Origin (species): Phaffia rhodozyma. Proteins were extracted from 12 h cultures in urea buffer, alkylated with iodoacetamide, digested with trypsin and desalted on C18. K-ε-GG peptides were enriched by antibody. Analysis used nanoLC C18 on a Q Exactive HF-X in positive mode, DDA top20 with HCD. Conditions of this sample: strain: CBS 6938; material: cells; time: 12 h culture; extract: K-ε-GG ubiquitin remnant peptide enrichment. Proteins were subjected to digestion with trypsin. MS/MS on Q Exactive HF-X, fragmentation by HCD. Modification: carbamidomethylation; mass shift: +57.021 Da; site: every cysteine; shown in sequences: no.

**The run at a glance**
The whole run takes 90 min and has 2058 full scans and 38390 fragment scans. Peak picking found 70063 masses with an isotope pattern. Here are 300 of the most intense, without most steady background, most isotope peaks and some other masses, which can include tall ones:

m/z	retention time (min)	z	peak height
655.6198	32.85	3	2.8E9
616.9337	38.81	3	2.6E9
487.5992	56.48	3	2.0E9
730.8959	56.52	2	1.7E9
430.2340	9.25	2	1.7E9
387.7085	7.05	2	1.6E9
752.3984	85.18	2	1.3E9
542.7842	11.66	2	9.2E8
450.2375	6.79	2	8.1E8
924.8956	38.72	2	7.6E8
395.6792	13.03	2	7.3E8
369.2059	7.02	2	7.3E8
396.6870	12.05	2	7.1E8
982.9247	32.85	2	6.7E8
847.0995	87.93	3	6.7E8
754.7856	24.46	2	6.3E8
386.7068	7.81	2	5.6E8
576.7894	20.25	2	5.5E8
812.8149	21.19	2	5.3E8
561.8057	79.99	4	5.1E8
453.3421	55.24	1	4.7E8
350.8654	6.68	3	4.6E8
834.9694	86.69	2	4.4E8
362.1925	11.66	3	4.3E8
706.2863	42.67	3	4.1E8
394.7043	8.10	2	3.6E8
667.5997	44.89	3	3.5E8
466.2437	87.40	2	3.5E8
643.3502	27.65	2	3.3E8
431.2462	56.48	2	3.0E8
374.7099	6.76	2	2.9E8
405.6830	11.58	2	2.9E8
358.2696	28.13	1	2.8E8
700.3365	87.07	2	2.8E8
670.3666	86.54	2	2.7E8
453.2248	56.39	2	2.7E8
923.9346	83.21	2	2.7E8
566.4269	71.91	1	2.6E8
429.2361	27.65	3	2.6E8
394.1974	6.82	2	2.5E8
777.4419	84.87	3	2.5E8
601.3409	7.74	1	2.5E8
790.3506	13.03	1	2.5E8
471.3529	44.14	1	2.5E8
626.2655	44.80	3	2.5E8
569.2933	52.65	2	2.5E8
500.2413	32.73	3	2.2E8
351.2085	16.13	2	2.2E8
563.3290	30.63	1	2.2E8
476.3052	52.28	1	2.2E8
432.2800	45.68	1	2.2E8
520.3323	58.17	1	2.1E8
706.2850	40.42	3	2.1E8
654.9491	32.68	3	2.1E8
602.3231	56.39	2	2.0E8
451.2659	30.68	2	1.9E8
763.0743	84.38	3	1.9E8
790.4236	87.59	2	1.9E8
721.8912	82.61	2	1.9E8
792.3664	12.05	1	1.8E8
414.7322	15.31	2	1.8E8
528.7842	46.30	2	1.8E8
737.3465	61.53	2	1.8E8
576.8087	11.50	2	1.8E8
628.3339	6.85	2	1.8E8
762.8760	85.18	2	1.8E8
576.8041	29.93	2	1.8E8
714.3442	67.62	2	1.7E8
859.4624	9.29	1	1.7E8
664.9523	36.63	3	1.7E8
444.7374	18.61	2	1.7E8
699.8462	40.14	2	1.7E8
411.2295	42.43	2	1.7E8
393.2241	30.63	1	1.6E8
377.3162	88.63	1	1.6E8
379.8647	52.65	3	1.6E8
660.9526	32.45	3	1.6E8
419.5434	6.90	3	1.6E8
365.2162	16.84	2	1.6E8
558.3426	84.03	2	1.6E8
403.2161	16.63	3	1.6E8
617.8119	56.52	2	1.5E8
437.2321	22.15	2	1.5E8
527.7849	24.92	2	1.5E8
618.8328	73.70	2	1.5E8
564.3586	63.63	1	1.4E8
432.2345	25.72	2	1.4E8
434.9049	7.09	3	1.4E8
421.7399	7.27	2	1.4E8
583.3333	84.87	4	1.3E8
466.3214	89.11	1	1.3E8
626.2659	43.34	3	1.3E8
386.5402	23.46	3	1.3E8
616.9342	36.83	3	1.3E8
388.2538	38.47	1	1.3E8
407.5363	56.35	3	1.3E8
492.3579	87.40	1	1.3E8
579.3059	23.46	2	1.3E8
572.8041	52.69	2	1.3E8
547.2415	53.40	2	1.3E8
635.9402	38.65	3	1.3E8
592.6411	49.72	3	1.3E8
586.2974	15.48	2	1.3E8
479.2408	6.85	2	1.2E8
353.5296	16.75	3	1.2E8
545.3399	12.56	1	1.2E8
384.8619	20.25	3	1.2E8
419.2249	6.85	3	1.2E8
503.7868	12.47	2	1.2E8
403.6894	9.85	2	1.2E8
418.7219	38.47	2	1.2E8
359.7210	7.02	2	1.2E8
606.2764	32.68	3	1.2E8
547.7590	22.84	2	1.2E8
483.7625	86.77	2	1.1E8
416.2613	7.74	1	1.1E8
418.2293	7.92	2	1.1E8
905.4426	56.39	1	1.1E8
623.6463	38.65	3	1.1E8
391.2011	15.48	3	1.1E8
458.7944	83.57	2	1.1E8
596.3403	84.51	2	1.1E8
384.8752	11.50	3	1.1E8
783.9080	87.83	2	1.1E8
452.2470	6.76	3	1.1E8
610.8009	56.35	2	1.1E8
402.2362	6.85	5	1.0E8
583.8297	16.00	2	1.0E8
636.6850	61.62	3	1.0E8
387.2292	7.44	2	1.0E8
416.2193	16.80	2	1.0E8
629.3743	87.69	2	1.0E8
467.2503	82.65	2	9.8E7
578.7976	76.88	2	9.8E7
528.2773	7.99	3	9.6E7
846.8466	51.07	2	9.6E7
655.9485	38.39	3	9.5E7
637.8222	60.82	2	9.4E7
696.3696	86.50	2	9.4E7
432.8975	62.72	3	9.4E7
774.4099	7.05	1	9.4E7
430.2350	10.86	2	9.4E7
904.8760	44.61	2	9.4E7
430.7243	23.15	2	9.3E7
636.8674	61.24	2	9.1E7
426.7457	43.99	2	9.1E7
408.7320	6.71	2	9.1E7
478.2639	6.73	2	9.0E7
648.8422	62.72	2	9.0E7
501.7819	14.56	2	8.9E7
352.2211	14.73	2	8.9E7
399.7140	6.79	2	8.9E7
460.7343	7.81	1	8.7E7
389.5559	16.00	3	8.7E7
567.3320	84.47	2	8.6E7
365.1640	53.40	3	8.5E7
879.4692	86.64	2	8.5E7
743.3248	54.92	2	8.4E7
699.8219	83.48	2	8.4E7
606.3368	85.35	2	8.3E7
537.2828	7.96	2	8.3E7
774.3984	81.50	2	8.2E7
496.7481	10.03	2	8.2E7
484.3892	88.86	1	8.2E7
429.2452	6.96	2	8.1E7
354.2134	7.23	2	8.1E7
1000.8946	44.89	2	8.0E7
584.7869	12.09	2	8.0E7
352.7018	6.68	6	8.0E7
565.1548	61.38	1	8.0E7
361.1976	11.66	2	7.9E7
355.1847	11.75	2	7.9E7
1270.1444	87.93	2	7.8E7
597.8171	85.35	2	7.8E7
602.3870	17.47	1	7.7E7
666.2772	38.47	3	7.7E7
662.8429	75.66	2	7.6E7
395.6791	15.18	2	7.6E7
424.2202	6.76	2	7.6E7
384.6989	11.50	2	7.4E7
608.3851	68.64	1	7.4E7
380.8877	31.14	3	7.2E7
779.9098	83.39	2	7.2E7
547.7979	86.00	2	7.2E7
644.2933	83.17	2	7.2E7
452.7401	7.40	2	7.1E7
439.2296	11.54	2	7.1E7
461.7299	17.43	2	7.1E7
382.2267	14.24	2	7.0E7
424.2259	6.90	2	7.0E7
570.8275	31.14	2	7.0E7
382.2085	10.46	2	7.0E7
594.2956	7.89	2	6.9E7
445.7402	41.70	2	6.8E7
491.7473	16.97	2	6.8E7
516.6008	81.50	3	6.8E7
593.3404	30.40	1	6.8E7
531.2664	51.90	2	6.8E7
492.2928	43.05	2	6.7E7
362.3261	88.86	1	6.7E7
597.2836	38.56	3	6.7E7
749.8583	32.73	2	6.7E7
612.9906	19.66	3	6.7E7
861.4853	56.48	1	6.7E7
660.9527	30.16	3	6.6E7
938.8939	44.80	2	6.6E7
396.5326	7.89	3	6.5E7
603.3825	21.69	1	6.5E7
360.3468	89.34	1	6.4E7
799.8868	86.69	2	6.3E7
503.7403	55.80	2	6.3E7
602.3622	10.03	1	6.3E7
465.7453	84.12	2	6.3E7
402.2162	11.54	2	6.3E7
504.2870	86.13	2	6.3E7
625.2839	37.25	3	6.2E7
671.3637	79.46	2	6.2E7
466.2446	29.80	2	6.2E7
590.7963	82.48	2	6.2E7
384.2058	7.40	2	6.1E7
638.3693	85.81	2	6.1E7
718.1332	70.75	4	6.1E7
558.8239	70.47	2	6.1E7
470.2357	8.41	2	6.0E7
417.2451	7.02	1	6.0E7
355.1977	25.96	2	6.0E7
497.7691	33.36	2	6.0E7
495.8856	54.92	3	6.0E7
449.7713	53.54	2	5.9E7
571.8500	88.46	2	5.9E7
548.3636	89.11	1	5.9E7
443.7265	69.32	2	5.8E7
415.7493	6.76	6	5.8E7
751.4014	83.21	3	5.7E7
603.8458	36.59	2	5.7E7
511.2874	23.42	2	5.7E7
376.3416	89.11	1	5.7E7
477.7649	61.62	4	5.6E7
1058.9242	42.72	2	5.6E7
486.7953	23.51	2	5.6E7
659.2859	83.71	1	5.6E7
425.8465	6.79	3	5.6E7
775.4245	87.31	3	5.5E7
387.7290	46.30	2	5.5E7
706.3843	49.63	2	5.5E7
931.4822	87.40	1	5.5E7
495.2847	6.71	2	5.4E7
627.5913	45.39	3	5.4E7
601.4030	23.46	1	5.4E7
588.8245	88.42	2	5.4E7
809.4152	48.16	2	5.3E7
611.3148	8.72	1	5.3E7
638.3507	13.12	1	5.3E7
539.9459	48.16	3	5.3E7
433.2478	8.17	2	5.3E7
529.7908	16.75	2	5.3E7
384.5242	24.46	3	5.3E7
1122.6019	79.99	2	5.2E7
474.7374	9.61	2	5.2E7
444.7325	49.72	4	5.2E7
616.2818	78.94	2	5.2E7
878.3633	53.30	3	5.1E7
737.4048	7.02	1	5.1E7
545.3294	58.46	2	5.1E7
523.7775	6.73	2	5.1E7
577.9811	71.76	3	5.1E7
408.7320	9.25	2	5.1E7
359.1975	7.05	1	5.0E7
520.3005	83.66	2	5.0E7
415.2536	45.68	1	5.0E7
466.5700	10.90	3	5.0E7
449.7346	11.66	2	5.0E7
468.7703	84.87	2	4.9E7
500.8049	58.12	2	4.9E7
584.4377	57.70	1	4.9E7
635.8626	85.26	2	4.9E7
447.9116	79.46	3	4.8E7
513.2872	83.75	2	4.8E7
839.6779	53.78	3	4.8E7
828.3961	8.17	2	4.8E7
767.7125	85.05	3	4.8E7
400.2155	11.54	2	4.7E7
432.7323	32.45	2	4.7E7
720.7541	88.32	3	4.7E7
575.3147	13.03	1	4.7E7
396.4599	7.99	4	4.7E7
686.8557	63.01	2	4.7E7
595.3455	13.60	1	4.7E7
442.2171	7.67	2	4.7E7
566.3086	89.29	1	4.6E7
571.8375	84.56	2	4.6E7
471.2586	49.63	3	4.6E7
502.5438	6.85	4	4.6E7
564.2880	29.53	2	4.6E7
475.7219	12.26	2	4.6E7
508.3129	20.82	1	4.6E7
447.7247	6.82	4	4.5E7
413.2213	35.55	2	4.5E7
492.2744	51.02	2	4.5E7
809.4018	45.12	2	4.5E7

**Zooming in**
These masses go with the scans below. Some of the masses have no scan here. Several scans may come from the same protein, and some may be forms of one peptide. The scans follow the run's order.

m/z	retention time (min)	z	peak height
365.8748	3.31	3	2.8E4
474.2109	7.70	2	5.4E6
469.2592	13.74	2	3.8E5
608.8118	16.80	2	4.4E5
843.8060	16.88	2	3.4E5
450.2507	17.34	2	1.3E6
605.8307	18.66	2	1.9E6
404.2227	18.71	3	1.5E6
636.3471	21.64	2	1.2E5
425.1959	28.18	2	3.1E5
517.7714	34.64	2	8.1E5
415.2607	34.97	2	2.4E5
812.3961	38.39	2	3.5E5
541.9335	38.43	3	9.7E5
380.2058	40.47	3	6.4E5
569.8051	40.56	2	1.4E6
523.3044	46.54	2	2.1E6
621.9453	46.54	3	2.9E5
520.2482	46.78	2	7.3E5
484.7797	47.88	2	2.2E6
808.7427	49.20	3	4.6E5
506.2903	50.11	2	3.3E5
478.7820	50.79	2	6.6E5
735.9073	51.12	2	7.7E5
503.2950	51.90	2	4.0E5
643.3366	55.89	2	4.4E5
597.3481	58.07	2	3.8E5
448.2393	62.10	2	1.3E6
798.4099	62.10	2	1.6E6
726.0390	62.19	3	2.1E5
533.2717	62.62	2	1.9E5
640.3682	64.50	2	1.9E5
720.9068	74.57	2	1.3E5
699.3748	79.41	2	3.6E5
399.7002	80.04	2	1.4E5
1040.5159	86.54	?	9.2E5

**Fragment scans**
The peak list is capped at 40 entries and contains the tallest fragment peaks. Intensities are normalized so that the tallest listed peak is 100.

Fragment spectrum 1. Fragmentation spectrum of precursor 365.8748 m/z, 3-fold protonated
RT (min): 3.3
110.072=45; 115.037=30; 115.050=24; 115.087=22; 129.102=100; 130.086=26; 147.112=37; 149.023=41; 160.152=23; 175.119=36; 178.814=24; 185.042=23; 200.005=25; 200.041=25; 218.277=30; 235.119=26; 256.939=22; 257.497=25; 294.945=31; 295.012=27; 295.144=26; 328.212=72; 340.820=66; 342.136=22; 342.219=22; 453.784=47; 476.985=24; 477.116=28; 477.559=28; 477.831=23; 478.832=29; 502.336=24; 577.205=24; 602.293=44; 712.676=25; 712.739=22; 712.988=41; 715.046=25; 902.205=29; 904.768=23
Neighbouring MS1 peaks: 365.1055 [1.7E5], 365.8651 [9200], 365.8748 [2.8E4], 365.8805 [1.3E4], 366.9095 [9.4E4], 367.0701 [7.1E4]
Fragment matches: none
Candidate: unknown

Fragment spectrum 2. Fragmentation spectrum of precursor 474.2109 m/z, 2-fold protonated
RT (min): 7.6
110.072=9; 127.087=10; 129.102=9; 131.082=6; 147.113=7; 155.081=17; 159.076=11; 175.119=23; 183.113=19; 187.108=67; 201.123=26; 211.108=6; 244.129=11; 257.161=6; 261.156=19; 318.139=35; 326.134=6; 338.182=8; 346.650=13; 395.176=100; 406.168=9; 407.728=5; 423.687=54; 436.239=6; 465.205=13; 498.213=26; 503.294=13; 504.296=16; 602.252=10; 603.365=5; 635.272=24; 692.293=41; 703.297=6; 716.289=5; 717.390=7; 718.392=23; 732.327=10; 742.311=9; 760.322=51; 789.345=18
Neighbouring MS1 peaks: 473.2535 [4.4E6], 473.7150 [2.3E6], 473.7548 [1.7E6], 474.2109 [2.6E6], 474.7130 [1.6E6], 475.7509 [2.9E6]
Fragment matches: 110.072 Imm-H, 127.087 int GP-CO, 131.082 a2, 155.081 int GP, 159.076 b2, 175.119 y1, 318.139 y4++, 338.182 y2, 346.650 y5++, 395.176 y6++, 423.687 y7++, 465.205 precursor-H2O++, 498.213 y3, 635.272 y4, 692.293 y5, 789.345 y6
Candidate: TGPGHCYR
Estimated confidence: confident, 99%

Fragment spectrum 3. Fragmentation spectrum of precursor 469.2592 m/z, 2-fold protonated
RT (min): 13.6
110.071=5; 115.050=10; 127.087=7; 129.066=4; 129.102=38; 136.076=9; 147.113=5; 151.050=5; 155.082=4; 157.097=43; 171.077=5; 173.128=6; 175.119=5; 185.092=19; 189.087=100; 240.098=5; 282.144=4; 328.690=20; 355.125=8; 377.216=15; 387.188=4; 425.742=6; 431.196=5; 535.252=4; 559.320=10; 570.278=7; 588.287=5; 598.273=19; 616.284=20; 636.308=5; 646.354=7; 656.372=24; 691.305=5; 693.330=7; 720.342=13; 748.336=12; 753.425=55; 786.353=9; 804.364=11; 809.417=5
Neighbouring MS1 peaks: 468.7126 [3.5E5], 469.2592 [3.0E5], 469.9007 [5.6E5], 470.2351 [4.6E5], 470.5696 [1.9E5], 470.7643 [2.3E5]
Fragment matches: 157.097 a2, 175.119 y1, 185.092 b2, 282.144 b3, 328.690 y6++, 377.216 y7++, 425.742 y8++, 559.320 y5, 656.372 y6, 753.425 y7
Candidate: SPPPPVTSR
Estimated confidence: fairly confident, 85%
Also possible: anything else - doubtful, 15%

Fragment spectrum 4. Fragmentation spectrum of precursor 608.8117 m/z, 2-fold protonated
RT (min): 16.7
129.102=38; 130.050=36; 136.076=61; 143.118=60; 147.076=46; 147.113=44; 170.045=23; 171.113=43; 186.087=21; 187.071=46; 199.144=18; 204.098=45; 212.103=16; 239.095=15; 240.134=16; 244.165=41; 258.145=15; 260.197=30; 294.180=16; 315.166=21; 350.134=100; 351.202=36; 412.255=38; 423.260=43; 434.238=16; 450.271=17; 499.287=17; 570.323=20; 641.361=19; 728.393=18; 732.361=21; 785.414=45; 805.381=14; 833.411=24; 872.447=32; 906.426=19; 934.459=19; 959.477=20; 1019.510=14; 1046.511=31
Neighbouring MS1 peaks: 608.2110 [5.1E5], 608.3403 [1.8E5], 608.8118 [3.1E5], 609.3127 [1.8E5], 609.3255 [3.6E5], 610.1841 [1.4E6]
Fragment matches: 129.102 y1-H2O, 143.118 a2, 147.113 y1, 171.113 b2, 240.134 b3-H2O, 244.165 y2, 258.145 b3, 412.255 y4, 499.287 y5, 570.323 y6, 641.361 y7, 728.393 y8, 785.414 y9, 872.447 y10, 959.477 y11, 1046.511 y12
Candidate: GLSSSGSAASPAPK
Estimated confidence: confident, 99%

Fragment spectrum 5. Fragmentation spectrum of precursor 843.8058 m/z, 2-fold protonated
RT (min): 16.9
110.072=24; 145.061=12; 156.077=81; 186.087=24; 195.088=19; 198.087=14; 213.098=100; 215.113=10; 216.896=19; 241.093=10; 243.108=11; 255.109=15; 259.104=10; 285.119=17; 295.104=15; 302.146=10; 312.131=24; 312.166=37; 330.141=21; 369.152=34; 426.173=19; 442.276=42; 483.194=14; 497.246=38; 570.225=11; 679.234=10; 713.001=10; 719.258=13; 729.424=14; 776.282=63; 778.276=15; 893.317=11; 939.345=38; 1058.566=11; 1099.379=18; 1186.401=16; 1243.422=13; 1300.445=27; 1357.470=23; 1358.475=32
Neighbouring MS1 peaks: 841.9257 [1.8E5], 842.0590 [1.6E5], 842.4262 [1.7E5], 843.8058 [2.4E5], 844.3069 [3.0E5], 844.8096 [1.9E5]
Fragment matches: none
Candidate: unidentified

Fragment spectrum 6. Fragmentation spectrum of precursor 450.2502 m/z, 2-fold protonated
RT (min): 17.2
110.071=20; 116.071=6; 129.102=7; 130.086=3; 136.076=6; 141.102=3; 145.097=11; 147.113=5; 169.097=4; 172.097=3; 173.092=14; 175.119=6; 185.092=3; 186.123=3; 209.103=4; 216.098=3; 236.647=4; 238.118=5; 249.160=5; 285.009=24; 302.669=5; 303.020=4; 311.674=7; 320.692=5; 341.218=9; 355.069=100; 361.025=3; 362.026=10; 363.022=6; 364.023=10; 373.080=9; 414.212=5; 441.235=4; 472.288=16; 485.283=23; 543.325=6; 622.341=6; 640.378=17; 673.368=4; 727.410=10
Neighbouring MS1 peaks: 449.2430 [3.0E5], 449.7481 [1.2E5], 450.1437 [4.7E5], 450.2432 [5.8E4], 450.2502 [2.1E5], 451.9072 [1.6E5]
Fragment matches: 145.097 a2, 173.092 b2, 175.119 y1, 236.647 y4++, 320.692 y6++, 472.288 y4, 543.325 y5, 640.378 y6, 727.410 y7
Candidate: TASPAPISR
Estimated confidence: confident, 99%

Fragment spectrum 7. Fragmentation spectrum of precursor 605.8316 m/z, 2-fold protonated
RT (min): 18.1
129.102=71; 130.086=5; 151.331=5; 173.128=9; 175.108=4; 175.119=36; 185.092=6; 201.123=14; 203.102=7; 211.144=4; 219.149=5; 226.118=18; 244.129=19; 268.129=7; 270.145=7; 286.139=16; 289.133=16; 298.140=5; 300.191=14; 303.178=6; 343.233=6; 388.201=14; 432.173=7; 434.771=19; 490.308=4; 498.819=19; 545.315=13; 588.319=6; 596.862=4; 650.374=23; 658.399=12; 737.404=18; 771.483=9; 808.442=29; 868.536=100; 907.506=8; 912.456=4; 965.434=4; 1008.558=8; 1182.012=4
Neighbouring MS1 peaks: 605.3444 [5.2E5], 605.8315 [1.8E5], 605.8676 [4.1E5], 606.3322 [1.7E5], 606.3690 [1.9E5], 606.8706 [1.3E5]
Fragment matches: 175.108 a2, 175.119 y1, 185.092 b2-H2O, 203.102 b2, 286.139 b3-H2O, 650.374 y6, 737.404 y7, 808.442 y8, 907.506 y9, 1008.558 y10
Candidate: TTTVASPAAHVR
Estimated confidence: confident, 99%

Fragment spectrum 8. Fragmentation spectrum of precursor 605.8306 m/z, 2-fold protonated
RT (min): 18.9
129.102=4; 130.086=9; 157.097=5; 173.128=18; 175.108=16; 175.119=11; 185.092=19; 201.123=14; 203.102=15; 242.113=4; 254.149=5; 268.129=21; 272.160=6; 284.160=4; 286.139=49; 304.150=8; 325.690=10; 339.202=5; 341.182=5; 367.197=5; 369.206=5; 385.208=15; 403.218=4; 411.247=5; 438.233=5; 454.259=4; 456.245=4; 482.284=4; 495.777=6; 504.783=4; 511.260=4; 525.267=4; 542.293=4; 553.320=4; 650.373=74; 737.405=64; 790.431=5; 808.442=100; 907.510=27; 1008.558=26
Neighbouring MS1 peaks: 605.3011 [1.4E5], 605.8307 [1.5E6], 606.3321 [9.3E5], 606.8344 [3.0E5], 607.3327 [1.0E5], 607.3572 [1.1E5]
The same precursor as scan 7. Recurring here: that scan's b2, y1, y6, y7, y8, y9 and y10.
Fragment matches: 173.128 int TV-CO, 175.108 a2, 175.119 y1, 185.092 b2-H2O, 201.123 int TV, 203.102 b2, 254.149 int TVA-H2O, 272.160 int TVA, 286.139 b3-H2O, 304.150 b3, 325.690 y6++, 369.206 y7++, 385.208 b4-H2O, 403.218 b4, 411.247 y3, 454.259 y9++, 456.245 b5-H2O, 482.284 y4, 495.777 y10-H2O++, 504.783 y10++, 553.320 y5, 650.373 y6, 737.405 y7, 790.431 y8-H2O, 808.442 y8, 907.510 y9, 1008.558 y10
Candidate: TTTVASPAAHVR
Estimated confidence: confident, 99%

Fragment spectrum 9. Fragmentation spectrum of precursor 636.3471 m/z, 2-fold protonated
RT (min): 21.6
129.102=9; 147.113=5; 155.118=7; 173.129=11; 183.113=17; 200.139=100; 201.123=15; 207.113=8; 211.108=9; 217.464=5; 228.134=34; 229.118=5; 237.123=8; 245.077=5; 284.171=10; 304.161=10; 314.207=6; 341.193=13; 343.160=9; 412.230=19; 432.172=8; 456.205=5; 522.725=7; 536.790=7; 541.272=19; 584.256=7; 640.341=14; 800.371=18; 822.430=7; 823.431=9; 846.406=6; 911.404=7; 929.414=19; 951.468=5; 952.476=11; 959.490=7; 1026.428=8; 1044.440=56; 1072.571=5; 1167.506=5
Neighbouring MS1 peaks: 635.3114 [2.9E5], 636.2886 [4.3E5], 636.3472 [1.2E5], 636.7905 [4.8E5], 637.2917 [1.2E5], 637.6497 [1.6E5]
Fragment matches: none
Candidate: no peptide assigned
Part of the spectrum fits: NLDECVEAGHK (2+, m/z 636.29): 147.113 y1, 228.134 b2, 284.171 y2, 341.193 y3, 343.160 b3, 412.230 y4, 541.272 y5, 640.341 y6, 800.371 y7, 929.414 y8, 1044.440 y9

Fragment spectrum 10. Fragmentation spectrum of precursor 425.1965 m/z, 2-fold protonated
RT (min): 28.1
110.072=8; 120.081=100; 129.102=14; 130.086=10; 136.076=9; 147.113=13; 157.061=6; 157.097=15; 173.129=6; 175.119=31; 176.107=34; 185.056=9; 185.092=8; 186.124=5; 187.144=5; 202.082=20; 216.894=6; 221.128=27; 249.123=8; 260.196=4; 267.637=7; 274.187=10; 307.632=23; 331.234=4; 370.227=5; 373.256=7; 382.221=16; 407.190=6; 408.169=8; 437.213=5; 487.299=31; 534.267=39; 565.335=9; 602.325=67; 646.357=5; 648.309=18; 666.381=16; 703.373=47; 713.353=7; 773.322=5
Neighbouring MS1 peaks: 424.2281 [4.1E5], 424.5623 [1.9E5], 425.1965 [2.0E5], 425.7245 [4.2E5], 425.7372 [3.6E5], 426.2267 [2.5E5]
Fragment matches: 120.081 Imm-F, 175.119 y1, 185.056 b2-NH3, 202.082 b2, 267.637 y4++, 437.213 y3, 534.267 y4, 648.309 y5
Candidate: SNNPFDR
Estimated confidence: leaning, 65%
Also possible: anything else - doubtful, 35%

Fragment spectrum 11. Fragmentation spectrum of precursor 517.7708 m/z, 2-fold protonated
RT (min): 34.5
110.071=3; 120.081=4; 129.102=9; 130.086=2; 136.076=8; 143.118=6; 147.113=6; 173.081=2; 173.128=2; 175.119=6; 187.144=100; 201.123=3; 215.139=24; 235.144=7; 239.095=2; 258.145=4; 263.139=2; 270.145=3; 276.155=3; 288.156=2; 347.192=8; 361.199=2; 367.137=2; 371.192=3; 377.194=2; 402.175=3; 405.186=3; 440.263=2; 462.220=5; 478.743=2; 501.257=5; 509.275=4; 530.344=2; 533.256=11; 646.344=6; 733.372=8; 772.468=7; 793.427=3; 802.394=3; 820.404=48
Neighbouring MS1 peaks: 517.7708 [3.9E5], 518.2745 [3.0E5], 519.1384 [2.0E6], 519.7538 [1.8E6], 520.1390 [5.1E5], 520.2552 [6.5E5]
Fragment matches: 129.102 y1-H2O, 130.086 y1-NH3, 147.113 y1, 173.128 int LS-CO, 187.144 a2, 201.123 int LS, 215.139 b2, 258.145 y2-H2O, 270.145 int LSS-H2O, 276.155 y2, 288.156 int LSS, 347.192 y3, 371.192 b4-H2O, 462.220 y4, 533.256 y5, 646.344 y6, 733.372 y7, 802.394 y8-H2O, 820.404 y8
Candidate: TLSSIADAEK
Estimated confidence: confident, 99%

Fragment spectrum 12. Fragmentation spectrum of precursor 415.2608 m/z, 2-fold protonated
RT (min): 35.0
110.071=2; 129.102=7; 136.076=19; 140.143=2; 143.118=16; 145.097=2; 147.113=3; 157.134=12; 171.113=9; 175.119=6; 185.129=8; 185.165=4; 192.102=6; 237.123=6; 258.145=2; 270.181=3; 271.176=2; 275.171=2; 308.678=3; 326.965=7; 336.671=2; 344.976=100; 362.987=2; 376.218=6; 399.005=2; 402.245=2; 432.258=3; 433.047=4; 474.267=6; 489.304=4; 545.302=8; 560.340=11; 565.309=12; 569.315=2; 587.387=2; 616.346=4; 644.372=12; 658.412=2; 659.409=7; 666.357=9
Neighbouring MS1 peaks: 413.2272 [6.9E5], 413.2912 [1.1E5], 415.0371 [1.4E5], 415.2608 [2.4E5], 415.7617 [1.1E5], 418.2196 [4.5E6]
Fragment matches: 129.102 y1-H2O, 143.118 a2, 147.113 y1, 171.113 b2, 258.145 y2-NH3, 270.181 b3, 275.171 y2, 376.218 y3, 489.304 y4, 560.340 y5, 659.409 y6
Candidate: GLVAITQK
Estimated confidence: confident, 99%

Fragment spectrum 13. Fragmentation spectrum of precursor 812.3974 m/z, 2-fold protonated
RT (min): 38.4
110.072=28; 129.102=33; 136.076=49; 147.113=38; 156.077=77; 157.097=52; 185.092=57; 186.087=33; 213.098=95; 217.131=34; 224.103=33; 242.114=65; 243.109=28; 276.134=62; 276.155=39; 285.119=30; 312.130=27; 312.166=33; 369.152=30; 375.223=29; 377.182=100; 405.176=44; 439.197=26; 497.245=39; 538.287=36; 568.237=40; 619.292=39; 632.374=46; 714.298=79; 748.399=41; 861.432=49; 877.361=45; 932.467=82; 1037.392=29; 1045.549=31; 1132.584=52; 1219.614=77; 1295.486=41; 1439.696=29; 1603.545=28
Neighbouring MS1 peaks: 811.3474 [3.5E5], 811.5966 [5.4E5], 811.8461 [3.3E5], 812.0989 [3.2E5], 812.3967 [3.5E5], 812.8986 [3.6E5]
Fragment matches: 129.102 y1-H2O, 136.076 Imm-Y, 147.113 y1, 157.097 a2, 185.092 b2, 224.103 b3-H2O, 242.114 b3, 276.155 y2, 375.223 y3, 377.182 a4, 405.176 b4, 619.292 y5, 861.432 y6, 932.467 y7, 1045.549 y8, 1132.584 y9, 1219.614 y10, 1439.696 y12
Candidate: PSGYSSLAK(+114.04)EDVEK
Estimated confidence: confident, 99%

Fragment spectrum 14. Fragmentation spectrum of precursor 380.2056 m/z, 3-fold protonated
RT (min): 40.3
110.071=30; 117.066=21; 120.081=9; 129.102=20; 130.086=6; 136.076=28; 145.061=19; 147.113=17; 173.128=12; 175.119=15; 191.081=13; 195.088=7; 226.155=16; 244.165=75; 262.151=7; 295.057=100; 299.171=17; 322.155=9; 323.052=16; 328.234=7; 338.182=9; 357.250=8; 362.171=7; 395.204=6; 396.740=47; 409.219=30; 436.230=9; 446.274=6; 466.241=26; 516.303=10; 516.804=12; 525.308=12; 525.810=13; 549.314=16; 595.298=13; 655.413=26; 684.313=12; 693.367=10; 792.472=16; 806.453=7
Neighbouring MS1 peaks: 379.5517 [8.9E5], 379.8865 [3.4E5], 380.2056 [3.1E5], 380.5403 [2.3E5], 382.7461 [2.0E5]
Fragment matches: 120.081 Imm-F, 175.119 y1, 262.151 y2, 328.234 a2, 409.219 y3, 466.241 y4, 525.308 b4-NH3, 684.313 y6
Candidate: K(+114.04)IVSMGFSR
Estimated confidence: confident, 99%

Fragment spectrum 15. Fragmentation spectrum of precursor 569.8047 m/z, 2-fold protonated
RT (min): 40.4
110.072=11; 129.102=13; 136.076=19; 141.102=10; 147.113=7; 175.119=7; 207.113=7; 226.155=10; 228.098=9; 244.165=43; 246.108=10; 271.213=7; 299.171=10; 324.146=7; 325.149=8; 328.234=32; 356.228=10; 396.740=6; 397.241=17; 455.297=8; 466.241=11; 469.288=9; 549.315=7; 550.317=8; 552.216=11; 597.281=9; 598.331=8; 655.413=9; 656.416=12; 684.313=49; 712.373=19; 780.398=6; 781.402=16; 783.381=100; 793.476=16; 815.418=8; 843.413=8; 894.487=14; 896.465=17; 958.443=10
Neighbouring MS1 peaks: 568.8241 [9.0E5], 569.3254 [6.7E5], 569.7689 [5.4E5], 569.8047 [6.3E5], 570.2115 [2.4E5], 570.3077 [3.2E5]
The same neutral mass as scan 14, at another charge and at about the same time. Shared peaks include scan 14's y1, y4 and y6.
Fragment matches: 175.119 y1, 328.234 a2, 356.228 b2, 455.297 b3, 466.241 y4, 597.281 y5, 684.313 y6, 783.381 y7, 896.465 y8
Candidate: K(+114.04)IVSMGFSR
Estimated confidence: confident, 99%

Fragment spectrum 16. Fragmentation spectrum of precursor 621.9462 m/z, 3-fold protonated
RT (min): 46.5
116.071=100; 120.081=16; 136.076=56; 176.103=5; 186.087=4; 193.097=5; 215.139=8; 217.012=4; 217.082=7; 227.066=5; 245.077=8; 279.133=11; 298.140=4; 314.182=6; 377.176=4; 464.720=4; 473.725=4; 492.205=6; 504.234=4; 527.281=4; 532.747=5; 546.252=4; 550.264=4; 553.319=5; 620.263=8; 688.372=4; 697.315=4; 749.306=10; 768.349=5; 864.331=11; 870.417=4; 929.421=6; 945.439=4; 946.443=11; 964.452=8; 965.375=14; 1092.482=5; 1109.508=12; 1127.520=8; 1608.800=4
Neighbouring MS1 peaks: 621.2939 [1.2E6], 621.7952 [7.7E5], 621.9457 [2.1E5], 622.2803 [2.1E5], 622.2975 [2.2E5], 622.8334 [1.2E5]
Fragment matches: 217.082 a2, 227.066 b2-H2O, 245.077 b2, 377.176 y3, 492.205 y4, 620.263 y5, 697.315 b5-H2O, 749.306 y6, 768.349 b6-H2O, 864.331 y7, 965.375 y8
Candidate: EDVEK(+114.04)ALTDEQDRSD
Estimated confidence: confident, 99%

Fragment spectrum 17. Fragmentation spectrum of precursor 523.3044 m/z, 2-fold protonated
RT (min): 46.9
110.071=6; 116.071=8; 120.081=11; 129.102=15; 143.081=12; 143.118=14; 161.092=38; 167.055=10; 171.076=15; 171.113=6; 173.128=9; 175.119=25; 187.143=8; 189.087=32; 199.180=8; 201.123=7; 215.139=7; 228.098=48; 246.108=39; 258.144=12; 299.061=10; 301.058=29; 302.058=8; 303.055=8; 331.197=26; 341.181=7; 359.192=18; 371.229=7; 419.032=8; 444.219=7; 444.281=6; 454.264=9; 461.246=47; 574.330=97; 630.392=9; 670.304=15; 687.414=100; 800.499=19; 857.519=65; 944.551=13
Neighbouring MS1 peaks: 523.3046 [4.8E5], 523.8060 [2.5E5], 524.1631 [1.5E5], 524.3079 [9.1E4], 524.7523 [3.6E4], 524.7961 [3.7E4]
Fragment matches: 143.118 int GL-CO, 161.092 a2, 171.076 b2-H2O, 171.113 int GL, 175.119 y1, 189.087 b2, 228.098 b3-H2O, 246.108 b3, 258.144 int SGL, 331.197 a4, 341.181 b4-H2O, 359.192 b4, 371.229 int SGLL, 444.219 y4-NH3, 454.264 b5-H2O, 461.246 y4, 574.330 y5, 687.414 y6, 800.499 y7, 857.519 y8, 944.551 y9
Candidate: TSGLLINTAR
Estimated confidence: confident, 99%

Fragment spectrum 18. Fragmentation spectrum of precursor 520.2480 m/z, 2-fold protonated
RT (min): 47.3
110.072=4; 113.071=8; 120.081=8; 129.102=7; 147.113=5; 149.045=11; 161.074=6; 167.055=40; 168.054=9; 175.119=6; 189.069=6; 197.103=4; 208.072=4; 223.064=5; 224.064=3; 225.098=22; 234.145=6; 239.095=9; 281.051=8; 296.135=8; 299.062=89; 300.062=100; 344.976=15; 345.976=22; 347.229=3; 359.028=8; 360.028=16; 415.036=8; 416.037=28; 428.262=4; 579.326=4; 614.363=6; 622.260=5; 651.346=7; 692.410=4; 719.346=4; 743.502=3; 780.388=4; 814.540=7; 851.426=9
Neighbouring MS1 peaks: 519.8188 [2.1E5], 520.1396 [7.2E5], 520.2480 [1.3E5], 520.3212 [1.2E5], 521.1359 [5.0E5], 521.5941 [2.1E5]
Fragment matches: 120.081 Imm-F, 161.074 a2, 175.119 y1, 189.069 b2, 651.346 y5, 780.388 y6, 851.426 y7
Candidate: GMAETEFVR
Estimated confidence: fairly confident, 90%
Likely also present: SHAVALLLSK (2+, m/z 519.82): 147.113 y1, 225.098 b2, 234.145 y2, 296.135 b3, 347.229 y3, 579.326 b6, 692.410 b7, 743.502 y7, 814.540 y8

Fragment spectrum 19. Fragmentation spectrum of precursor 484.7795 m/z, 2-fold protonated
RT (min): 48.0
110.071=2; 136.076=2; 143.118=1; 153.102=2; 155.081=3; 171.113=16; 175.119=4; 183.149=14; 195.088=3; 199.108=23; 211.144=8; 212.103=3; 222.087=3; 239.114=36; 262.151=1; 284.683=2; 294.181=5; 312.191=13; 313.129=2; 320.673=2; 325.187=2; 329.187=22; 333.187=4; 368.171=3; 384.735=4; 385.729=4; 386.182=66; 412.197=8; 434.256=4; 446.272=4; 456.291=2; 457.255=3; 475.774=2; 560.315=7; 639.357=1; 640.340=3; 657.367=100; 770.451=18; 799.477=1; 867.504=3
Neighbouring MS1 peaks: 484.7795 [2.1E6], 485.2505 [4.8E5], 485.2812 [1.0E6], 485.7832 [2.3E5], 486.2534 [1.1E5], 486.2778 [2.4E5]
Fragment matches: 171.113 a2, 175.119 y1, 183.149 int PL-CO, 199.108 b2, 211.144 int PL, 212.103 int PN, 262.151 y2, 294.181 b3-H2O, 312.191 b3, 320.673 y6-NH3++, 325.187 int LPN, 329.187 y6++, 333.187 y3, 385.729 y7++, 434.256 y8++, 446.272 y4, 475.774 precursor-H2O++, 560.315 y5, 639.357 y6-H2O, 640.340 y6-NH3, 657.367 y6, 770.451 y7, 867.504 y8
Candidate: TPLPNLASR
Estimated confidence: confident, 99%

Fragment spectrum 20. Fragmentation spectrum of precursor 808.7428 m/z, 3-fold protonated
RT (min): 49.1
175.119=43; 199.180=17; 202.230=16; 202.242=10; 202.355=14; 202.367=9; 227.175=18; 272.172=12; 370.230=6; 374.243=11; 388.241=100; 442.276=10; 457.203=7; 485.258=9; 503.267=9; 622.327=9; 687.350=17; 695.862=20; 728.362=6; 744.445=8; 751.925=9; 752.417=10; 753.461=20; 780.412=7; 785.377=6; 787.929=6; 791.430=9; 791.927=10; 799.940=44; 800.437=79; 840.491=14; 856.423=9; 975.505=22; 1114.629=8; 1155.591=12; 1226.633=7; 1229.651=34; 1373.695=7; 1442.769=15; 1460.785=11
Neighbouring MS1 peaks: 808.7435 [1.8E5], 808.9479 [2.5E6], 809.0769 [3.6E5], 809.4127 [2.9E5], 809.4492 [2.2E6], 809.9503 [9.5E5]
Fragment matches: 175.119 y1, 272.172 y2, 442.276 y4, 457.203 b5-H2O, 753.461 y7, 840.491 y8, 975.505 y17++
Candidate: ATNSTPQDQQAAEK(+114.04)SPTIGIPR
Estimated confidence: fairly confident, 90%

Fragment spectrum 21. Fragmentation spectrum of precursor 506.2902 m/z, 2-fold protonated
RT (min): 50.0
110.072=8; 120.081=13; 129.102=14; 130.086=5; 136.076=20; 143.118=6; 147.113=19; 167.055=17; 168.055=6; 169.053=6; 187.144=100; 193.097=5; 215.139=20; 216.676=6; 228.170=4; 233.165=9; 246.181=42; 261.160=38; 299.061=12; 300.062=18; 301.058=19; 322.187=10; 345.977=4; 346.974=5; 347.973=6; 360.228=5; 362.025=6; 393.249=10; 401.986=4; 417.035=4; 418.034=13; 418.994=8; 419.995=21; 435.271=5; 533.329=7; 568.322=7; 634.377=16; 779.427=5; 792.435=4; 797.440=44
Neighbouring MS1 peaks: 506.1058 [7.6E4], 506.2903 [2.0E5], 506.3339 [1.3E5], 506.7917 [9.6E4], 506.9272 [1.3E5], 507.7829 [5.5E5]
Fragment matches: 129.102 y1-H2O, 130.086 y1-NH3, 136.076 Imm-Y, 147.113 y1, 187.144 a2, 215.139 b2, 228.170 y2-H2O, 246.181 y2, 533.329 y5, 634.377 y6, 779.427 y7-H2O, 797.440 y7
Candidate: TLYTSSLVK
Estimated confidence: confident, 99%

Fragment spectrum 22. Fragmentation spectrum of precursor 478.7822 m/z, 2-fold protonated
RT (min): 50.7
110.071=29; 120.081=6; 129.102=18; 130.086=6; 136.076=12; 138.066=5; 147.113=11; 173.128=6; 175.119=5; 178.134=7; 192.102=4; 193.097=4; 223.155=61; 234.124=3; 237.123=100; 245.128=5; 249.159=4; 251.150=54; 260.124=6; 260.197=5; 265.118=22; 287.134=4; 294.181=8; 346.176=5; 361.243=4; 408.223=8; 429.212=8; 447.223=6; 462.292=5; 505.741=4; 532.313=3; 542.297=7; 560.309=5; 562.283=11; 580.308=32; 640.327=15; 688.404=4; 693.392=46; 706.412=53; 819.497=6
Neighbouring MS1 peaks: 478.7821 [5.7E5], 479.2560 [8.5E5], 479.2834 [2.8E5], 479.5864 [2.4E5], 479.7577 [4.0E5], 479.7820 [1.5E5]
Fragment matches: 110.071 Imm-H, 120.081 Imm-F, 129.102 y1-H2O, 130.086 y1-NH3, 147.113 y1, 223.155 a2, 245.128 int PF, 251.150 b2, 260.197 y2, 346.176 int PFT, 361.243 y3, 447.223 int PFTT, 462.292 y4, 560.309 int PFTTL, 688.404 y6-H2O, 706.412 y6, 819.497 y7
Candidate: HLPFTTLK
Estimated confidence: confident, 99%

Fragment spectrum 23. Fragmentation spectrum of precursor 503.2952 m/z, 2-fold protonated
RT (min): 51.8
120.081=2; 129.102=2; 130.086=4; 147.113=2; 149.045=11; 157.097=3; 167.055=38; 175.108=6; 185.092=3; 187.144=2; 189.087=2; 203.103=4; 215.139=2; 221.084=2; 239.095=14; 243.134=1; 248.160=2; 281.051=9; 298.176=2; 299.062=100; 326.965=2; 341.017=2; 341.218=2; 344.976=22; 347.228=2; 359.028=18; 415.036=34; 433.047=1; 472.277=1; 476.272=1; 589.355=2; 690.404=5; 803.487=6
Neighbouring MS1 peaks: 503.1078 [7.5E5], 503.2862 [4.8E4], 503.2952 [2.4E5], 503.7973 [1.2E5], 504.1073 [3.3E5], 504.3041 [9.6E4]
Fragment matches: 129.102 y1-H2O, 130.086 y1-NH3, 147.113 y1, 175.108 a2, 185.092 b2-H2O, 203.103 b2, 248.160 y2, 298.176 b3-H2O, 347.228 y3, 476.272 y4, 589.355 y5, 690.404 y6, 803.487 y7
Candidate: TTLTLEVTK
Estimated confidence: fairly confident, 90%

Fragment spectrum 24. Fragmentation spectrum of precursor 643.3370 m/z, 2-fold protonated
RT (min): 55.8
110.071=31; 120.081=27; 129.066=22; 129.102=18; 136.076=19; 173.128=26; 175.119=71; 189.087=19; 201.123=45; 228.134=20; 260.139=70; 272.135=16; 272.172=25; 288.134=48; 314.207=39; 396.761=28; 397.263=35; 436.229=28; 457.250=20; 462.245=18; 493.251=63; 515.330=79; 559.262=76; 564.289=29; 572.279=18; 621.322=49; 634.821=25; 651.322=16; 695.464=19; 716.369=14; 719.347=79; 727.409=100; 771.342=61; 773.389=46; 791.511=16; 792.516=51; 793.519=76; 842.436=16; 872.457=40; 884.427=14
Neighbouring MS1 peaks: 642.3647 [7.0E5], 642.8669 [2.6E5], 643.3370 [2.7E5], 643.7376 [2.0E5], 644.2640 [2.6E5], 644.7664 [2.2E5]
Fragment matches: 175.119 y1, 260.139 a2, 272.135 y2-NH3, 288.134 b2, 515.330 y4, 559.262 b4, 634.821 precursor-NH3++, 727.409 y6, 771.342 b6, 842.436 y7, 884.427 b7
Candidate: TWRDPDLLNR
Estimated confidence: confident, 99%

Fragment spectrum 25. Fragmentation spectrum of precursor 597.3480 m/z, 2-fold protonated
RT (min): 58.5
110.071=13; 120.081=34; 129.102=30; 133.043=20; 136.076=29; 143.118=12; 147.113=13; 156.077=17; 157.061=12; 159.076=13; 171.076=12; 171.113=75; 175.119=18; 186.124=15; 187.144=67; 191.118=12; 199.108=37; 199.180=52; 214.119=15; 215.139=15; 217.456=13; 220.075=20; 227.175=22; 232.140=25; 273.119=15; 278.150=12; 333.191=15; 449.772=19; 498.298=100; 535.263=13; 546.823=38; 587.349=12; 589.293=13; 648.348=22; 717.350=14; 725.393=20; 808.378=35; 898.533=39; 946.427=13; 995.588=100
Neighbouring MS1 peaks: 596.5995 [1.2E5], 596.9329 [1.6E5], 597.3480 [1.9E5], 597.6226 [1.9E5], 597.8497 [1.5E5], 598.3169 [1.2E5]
Fragment matches: 171.113 a2, 175.119 y1, 187.144 int TI-CO, 199.108 b2, 215.139 int TI, 278.150 b3-H2O, 449.772 y8++, 498.298 y9++, 546.823 y10++, 587.349 y5, 898.533 y8, 995.588 y9
Candidate: TPPPTITIPTR
Estimated confidence: confident, 99%

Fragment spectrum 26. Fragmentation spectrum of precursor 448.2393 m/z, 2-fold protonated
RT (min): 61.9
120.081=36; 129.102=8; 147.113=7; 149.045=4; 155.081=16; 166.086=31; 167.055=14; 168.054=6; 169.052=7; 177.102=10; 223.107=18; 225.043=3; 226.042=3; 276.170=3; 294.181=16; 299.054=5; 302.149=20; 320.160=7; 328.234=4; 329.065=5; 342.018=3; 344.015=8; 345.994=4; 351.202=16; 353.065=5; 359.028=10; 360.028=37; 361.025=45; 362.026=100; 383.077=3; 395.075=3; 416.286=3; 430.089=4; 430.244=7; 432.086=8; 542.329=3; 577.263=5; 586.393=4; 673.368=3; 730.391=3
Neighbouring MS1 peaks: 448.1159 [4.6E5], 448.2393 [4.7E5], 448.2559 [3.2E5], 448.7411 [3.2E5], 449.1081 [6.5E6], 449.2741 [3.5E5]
Fragment matches: 120.081 Imm-F, 166.086 y1, 223.107 y2, 328.234 a2, 542.329 b4, 673.368 b5, 730.391 b6
Candidate: K(+114.04)IVSMGF
Estimated confidence: tentative, 40%
Also possible: anything else - tentative, 60%

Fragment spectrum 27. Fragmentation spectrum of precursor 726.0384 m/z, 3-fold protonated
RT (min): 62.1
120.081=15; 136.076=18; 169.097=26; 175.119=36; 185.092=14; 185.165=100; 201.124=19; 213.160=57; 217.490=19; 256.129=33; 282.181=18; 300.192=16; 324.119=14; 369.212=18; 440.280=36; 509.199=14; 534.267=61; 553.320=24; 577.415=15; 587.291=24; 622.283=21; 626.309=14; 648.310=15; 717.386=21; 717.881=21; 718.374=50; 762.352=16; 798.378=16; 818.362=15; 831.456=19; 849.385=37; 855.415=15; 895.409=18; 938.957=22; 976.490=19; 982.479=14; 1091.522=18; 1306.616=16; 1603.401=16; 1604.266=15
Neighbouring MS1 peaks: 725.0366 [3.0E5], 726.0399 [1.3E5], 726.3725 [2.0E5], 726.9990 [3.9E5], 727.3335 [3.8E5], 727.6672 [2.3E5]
Fragment matches: 120.081 Imm-F, 169.097 int PA, 175.119 y1, 185.092 int SP, 185.165 a2, 201.124 int LS, 213.160 b2, 256.129 int SPA, 282.181 b3-H2O, 300.192 b3, 369.212 int LSPA, 534.267 y4, 626.309 y16+++, 648.310 y5, 762.352 y6, 798.378 y13++, 849.385 y7, 938.957 y16++, 982.479 y17++, 1091.522 y8, 1306.616 y10
Candidate: VLSPALSTTSQK(+114.04)SNNPFDR
Estimated confidence: confident, 99%

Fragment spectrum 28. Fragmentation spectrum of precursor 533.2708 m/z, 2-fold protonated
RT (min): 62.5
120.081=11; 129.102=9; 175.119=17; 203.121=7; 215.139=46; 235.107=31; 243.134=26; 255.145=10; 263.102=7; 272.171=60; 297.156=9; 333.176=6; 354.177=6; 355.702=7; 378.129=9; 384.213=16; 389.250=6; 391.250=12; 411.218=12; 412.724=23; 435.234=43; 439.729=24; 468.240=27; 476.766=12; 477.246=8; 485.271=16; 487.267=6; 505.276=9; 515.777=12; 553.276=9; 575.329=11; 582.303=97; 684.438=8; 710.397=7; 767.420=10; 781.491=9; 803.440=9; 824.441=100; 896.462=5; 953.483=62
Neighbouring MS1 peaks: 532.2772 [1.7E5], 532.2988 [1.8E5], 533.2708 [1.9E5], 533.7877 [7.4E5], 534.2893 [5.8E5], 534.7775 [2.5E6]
Fragment matches: 120.081 Imm-F, 129.102 y1-H2O, 235.107 a2, 263.102 b2, 378.129 b3, 389.250 y2, 575.329 y3, 803.440 y5
Candidate: DFDIWK(+114.04)K
Estimated confidence: fairly confident, 90%

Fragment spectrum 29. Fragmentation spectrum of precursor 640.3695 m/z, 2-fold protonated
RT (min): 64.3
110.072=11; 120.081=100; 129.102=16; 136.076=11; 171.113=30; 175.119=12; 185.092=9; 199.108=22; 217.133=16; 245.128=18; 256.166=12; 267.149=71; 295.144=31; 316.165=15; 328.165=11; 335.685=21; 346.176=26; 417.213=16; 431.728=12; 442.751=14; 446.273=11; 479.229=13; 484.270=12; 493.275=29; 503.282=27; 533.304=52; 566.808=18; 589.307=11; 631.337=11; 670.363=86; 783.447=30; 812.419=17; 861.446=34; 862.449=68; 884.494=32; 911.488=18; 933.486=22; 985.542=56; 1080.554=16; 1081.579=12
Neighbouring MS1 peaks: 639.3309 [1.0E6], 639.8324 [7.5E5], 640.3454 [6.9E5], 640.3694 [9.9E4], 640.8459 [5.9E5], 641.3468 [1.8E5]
Fragment matches: 110.072 Imm-H, 175.119 y1, 256.166 b3, 812.419 y8, 911.488 y9
Candidate: VVGIVGMGAIAHR
Estimated confidence: fairly confident, 90%
Likely also present: TPFAPNFPASTK (2+, m/z 639.33): 199.108 b2, 346.176 b3, 417.213 b4, 503.282 y5, 861.446 y8

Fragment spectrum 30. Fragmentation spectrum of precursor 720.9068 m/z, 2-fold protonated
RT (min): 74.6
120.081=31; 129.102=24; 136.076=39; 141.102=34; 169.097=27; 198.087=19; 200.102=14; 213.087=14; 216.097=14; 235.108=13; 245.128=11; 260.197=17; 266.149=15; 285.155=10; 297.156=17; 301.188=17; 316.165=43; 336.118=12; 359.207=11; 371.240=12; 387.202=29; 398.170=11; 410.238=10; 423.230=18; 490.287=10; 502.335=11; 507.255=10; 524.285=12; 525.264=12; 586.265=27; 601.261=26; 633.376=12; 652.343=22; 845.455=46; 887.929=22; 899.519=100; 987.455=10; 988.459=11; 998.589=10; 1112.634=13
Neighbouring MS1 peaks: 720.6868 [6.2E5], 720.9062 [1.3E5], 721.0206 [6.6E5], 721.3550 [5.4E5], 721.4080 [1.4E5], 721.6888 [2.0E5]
Fragment matches: 129.102 y1-H2O, 198.087 b3-H2O, 216.097 b3, 285.155 int GLN, 297.156 int PAQ, 410.238 int PAQI, 490.287 y4, 524.285 b6-H2O, 525.264 b6-NH3, 899.519 y8, 998.589 y9, 1112.634 y10
Candidate: GTGLNVPAQITLEK
Estimated confidence: fairly confident, 90%

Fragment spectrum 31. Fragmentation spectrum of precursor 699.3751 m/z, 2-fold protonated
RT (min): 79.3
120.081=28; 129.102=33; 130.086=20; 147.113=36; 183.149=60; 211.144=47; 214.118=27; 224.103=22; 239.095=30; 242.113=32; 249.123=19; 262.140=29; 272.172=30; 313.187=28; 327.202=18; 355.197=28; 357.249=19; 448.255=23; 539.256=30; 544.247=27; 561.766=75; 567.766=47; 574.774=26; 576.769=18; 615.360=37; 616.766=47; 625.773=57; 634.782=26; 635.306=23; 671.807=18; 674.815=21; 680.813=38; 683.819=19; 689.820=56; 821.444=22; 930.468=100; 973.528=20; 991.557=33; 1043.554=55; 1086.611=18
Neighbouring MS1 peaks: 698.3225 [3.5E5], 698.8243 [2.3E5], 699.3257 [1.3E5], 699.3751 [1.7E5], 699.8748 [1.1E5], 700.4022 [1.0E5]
Fragment matches: 120.081 Imm-F, 214.118 a3, 224.103 b3-H2O, 242.113 b3, 272.172 y2, 327.202 a4, 355.197 b4, 615.360 y5, 930.468 y8, 1043.554 y9
Candidate: GSPIIGEEPFVPR
Estimated confidence: fairly confident, 90%

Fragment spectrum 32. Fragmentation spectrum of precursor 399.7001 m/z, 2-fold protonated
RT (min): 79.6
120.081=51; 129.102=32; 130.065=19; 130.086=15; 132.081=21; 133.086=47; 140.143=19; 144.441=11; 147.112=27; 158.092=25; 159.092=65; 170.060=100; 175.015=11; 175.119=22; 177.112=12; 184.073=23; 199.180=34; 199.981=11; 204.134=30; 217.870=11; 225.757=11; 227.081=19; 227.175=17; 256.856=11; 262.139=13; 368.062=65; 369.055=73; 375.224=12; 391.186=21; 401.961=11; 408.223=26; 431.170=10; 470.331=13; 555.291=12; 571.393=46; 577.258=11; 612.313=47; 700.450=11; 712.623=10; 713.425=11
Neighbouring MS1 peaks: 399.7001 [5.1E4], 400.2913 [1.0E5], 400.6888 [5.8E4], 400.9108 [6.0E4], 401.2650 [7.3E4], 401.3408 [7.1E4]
Fragment matches: 120.081 Imm-F, 129.102 y1-H2O, 130.086 y1-NH3, 147.112 y1, 159.092 Imm-W, 204.134 y2, 391.186 precursor-NH3++, 408.223 y4, 555.291 y5, 577.258 b5-H2O, 612.313 y6
Candidate: WGFGFGK
Estimated confidence: confident, 99%

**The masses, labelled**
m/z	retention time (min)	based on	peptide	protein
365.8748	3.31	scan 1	no label	-
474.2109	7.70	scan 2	TGPGHCYR	RNA helicase (A0A0F7SPZ4)
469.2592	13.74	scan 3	SPPPPVTSR	Synaptic vesicle protein EHS-1 and related EH domain proteins (A0A0F7SF04)
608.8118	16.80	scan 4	GLSSSGSAASPAPK	Nuclear pore complex, Nup98 component (Sc Nup145/Nup100/Nup116) (A0A0F7SVE1)
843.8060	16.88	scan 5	no label	-
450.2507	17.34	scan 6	TASPAPISR	Synaptic vesicle protein EHS-1 and related EH domain proteins (A0A0F7SF04)
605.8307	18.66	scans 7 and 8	TTTVASPAAHVR	Nuclear pore complex, Nup98 component (Sc Nup145/Nup100/Nup116) (A0A0F7SVE1)
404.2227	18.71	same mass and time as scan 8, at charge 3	TTTVASPAAHVR	Nuclear pore complex, Nup98 component (Sc Nup145/Nup100/Nup116) (A0A0F7SVE1)
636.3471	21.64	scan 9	no label	-
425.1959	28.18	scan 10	SNNPFDR (uncertain)	Synaptic vesicle protein EHS-1 and related EH domain proteins (A0A0F7SF04), if the peptide is right
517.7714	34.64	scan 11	TLSSIADAEK	Synaptic vesicle protein EHS-1 and related EH domain proteins (A0A0F7SF04)
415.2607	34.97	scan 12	GLVAITQK	Synaptic vesicle protein EHS-1 and related EH domain proteins (A0A0F7SF04)
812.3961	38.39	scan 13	PSGYSSLAK(+114.04)EDVEK	GDP-fucose transporter (A0A0F7SQU7)
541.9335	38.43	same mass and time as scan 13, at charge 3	PSGYSSLAK(+114.04)EDVEK	GDP-fucose transporter (A0A0F7SQU7)
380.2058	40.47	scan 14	K(+114.04)IVSMGFSR	Synaptic vesicle protein EHS-1 and related EH domain proteins (A0A0F7SF04)
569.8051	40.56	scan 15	K(+114.04)IVSMGFSR	Synaptic vesicle protein EHS-1 and related EH domain proteins (A0A0F7SF04)
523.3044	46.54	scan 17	TSGLLINTAR	D-3-phosphoglycerate dehydrogenase, D-isomer-specific 2-hydroxy acid dehydrogenase superfamily (A0A0F7SWW4)
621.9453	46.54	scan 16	EDVEK(+114.04)ALTDEQDRSD	GDP-fucose transporter (A0A0F7SQU7)
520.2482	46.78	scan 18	GMAETEFVR	Nuclear pore complex, Nup98 component (Sc Nup145/Nup100/Nup116) (A0A0F7SVE1)
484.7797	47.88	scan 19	TPLPNLASR	Nuclear pore complex, Nup98 component (Sc Nup145/Nup100/Nup116) (A0A0F7SVE1)
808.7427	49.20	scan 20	ATNSTPQDQQAAEK(+114.04)SPTIGIPR	Rac GTPase-activating protein BCR/ABR (A0A0F7SQ11)
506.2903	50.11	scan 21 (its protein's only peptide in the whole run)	TLYTSSLVK	Peroxisomal membrane protein PEX16 (A0A0F7SEI3) (rests on one peptide)
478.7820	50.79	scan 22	HLPFTTLK	Meiotic cell division protein Pelota/DOM34 (A0A0F7SFF0)
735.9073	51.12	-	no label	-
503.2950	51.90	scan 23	TTLTLEVTK	Meiotic cell division protein Pelota/DOM34 (A0A0F7SFF0)
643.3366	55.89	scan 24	TWRDPDLLNR	GDP-fucose transporter (A0A0F7SQU7)
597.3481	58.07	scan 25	TPPPTITIPTR	RNA helicase (A0A0F7SPZ4)
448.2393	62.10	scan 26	K(+114.04)IVSMGF (only a guess)	Synaptic vesicle protein EHS-1 and related EH domain proteins (A0A0F7SF04), if the peptide is right
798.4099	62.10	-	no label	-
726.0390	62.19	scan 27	VLSPALSTTSQK(+114.04)SNNPFDR	Synaptic vesicle protein EHS-1 and related EH domain proteins (A0A0F7SF04)
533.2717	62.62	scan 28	DFDIWK(+114.04)K	Meiotic cell division protein Pelota/DOM34 (A0A0F7SFF0)
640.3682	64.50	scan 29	VVGIVGMGAIAHR	D-3-phosphoglycerate dehydrogenase, D-isomer-specific 2-hydroxy acid dehydrogenase superfamily (A0A0F7SWW4)
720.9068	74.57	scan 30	GTGLNVPAQITLEK	Nuclear pore complex, Nup98 component (Sc Nup145/Nup100/Nup116) (A0A0F7SVE1)
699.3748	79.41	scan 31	GSPIIGEEPFVPR	Nuclear pore complex, Nup98 component (Sc Nup145/Nup100/Nup116) (A0A0F7SVE1)
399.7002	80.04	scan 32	WGFGFGK	Rac GTPase-activating protein BCR/ABR (A0A0F7SQ11)
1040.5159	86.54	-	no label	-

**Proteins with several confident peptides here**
- Scans 2 and 25: 2 peptides of RNA helicase (A0A0F7SPZ4, Phaffia rhodozyma). These scans cover residues 675-685 and 932-939 of its 1369 residues.
- Scans 3, 6, 11, 12, 14, 15 and 27: 6 peptides of Synaptic vesicle protein EHS-1 and related EH domain proteins (A0A0F7SF04, Phaffia rhodozyma). These scans cover residues 232-240, 512-520, 666-673, 685-694, 729-747 and 1388-1396 of its 1421 residues. Scans 10 and 26 may belong here too.
- Scans 4, 7, 8, 18, 19, 30 and 31: 6 peptides of Nuclear pore complex, Nup98 component (Sc Nup145/Nup100/Nup116) (A0A0F7SVE1, Phaffia rhodozyma). These scans cover residues 629-637, 675-687, 762-787, 881-894 and 923-931 of its 1907 residues.
- Scans 13, 16 and 24: 3 peptides of GDP-fucose transporter (A0A0F7SQU7, Phaffia rhodozyma). These scans cover residues 262-271 and 358-381 of its 381 residues.
- Scans 17 and 29: 2 peptides of D-3-phosphoglycerate dehydrogenase, D-isomer-specific 2-hydroxy acid dehydrogenase superfamily (A0A0F7SWW4, Phaffia rhodozyma). These scans cover residues 160-172 and 250-259 of its 343 residues.
- Scans 20 and 32: 2 peptides of Rac GTPase-activating protein BCR/ABR (A0A0F7SQ11, Phaffia rhodozyma). These scans cover residues 917-938 and 1130-1136 of its 1463 residues.
- Scans 22, 23 and 28: 3 peptides of Meiotic cell division protein Pelota/DOM34 (A0A0F7SFF0, Phaffia rhodozyma). These scans cover residues 546-554, 611-617 and 699-706 of its 909 residues.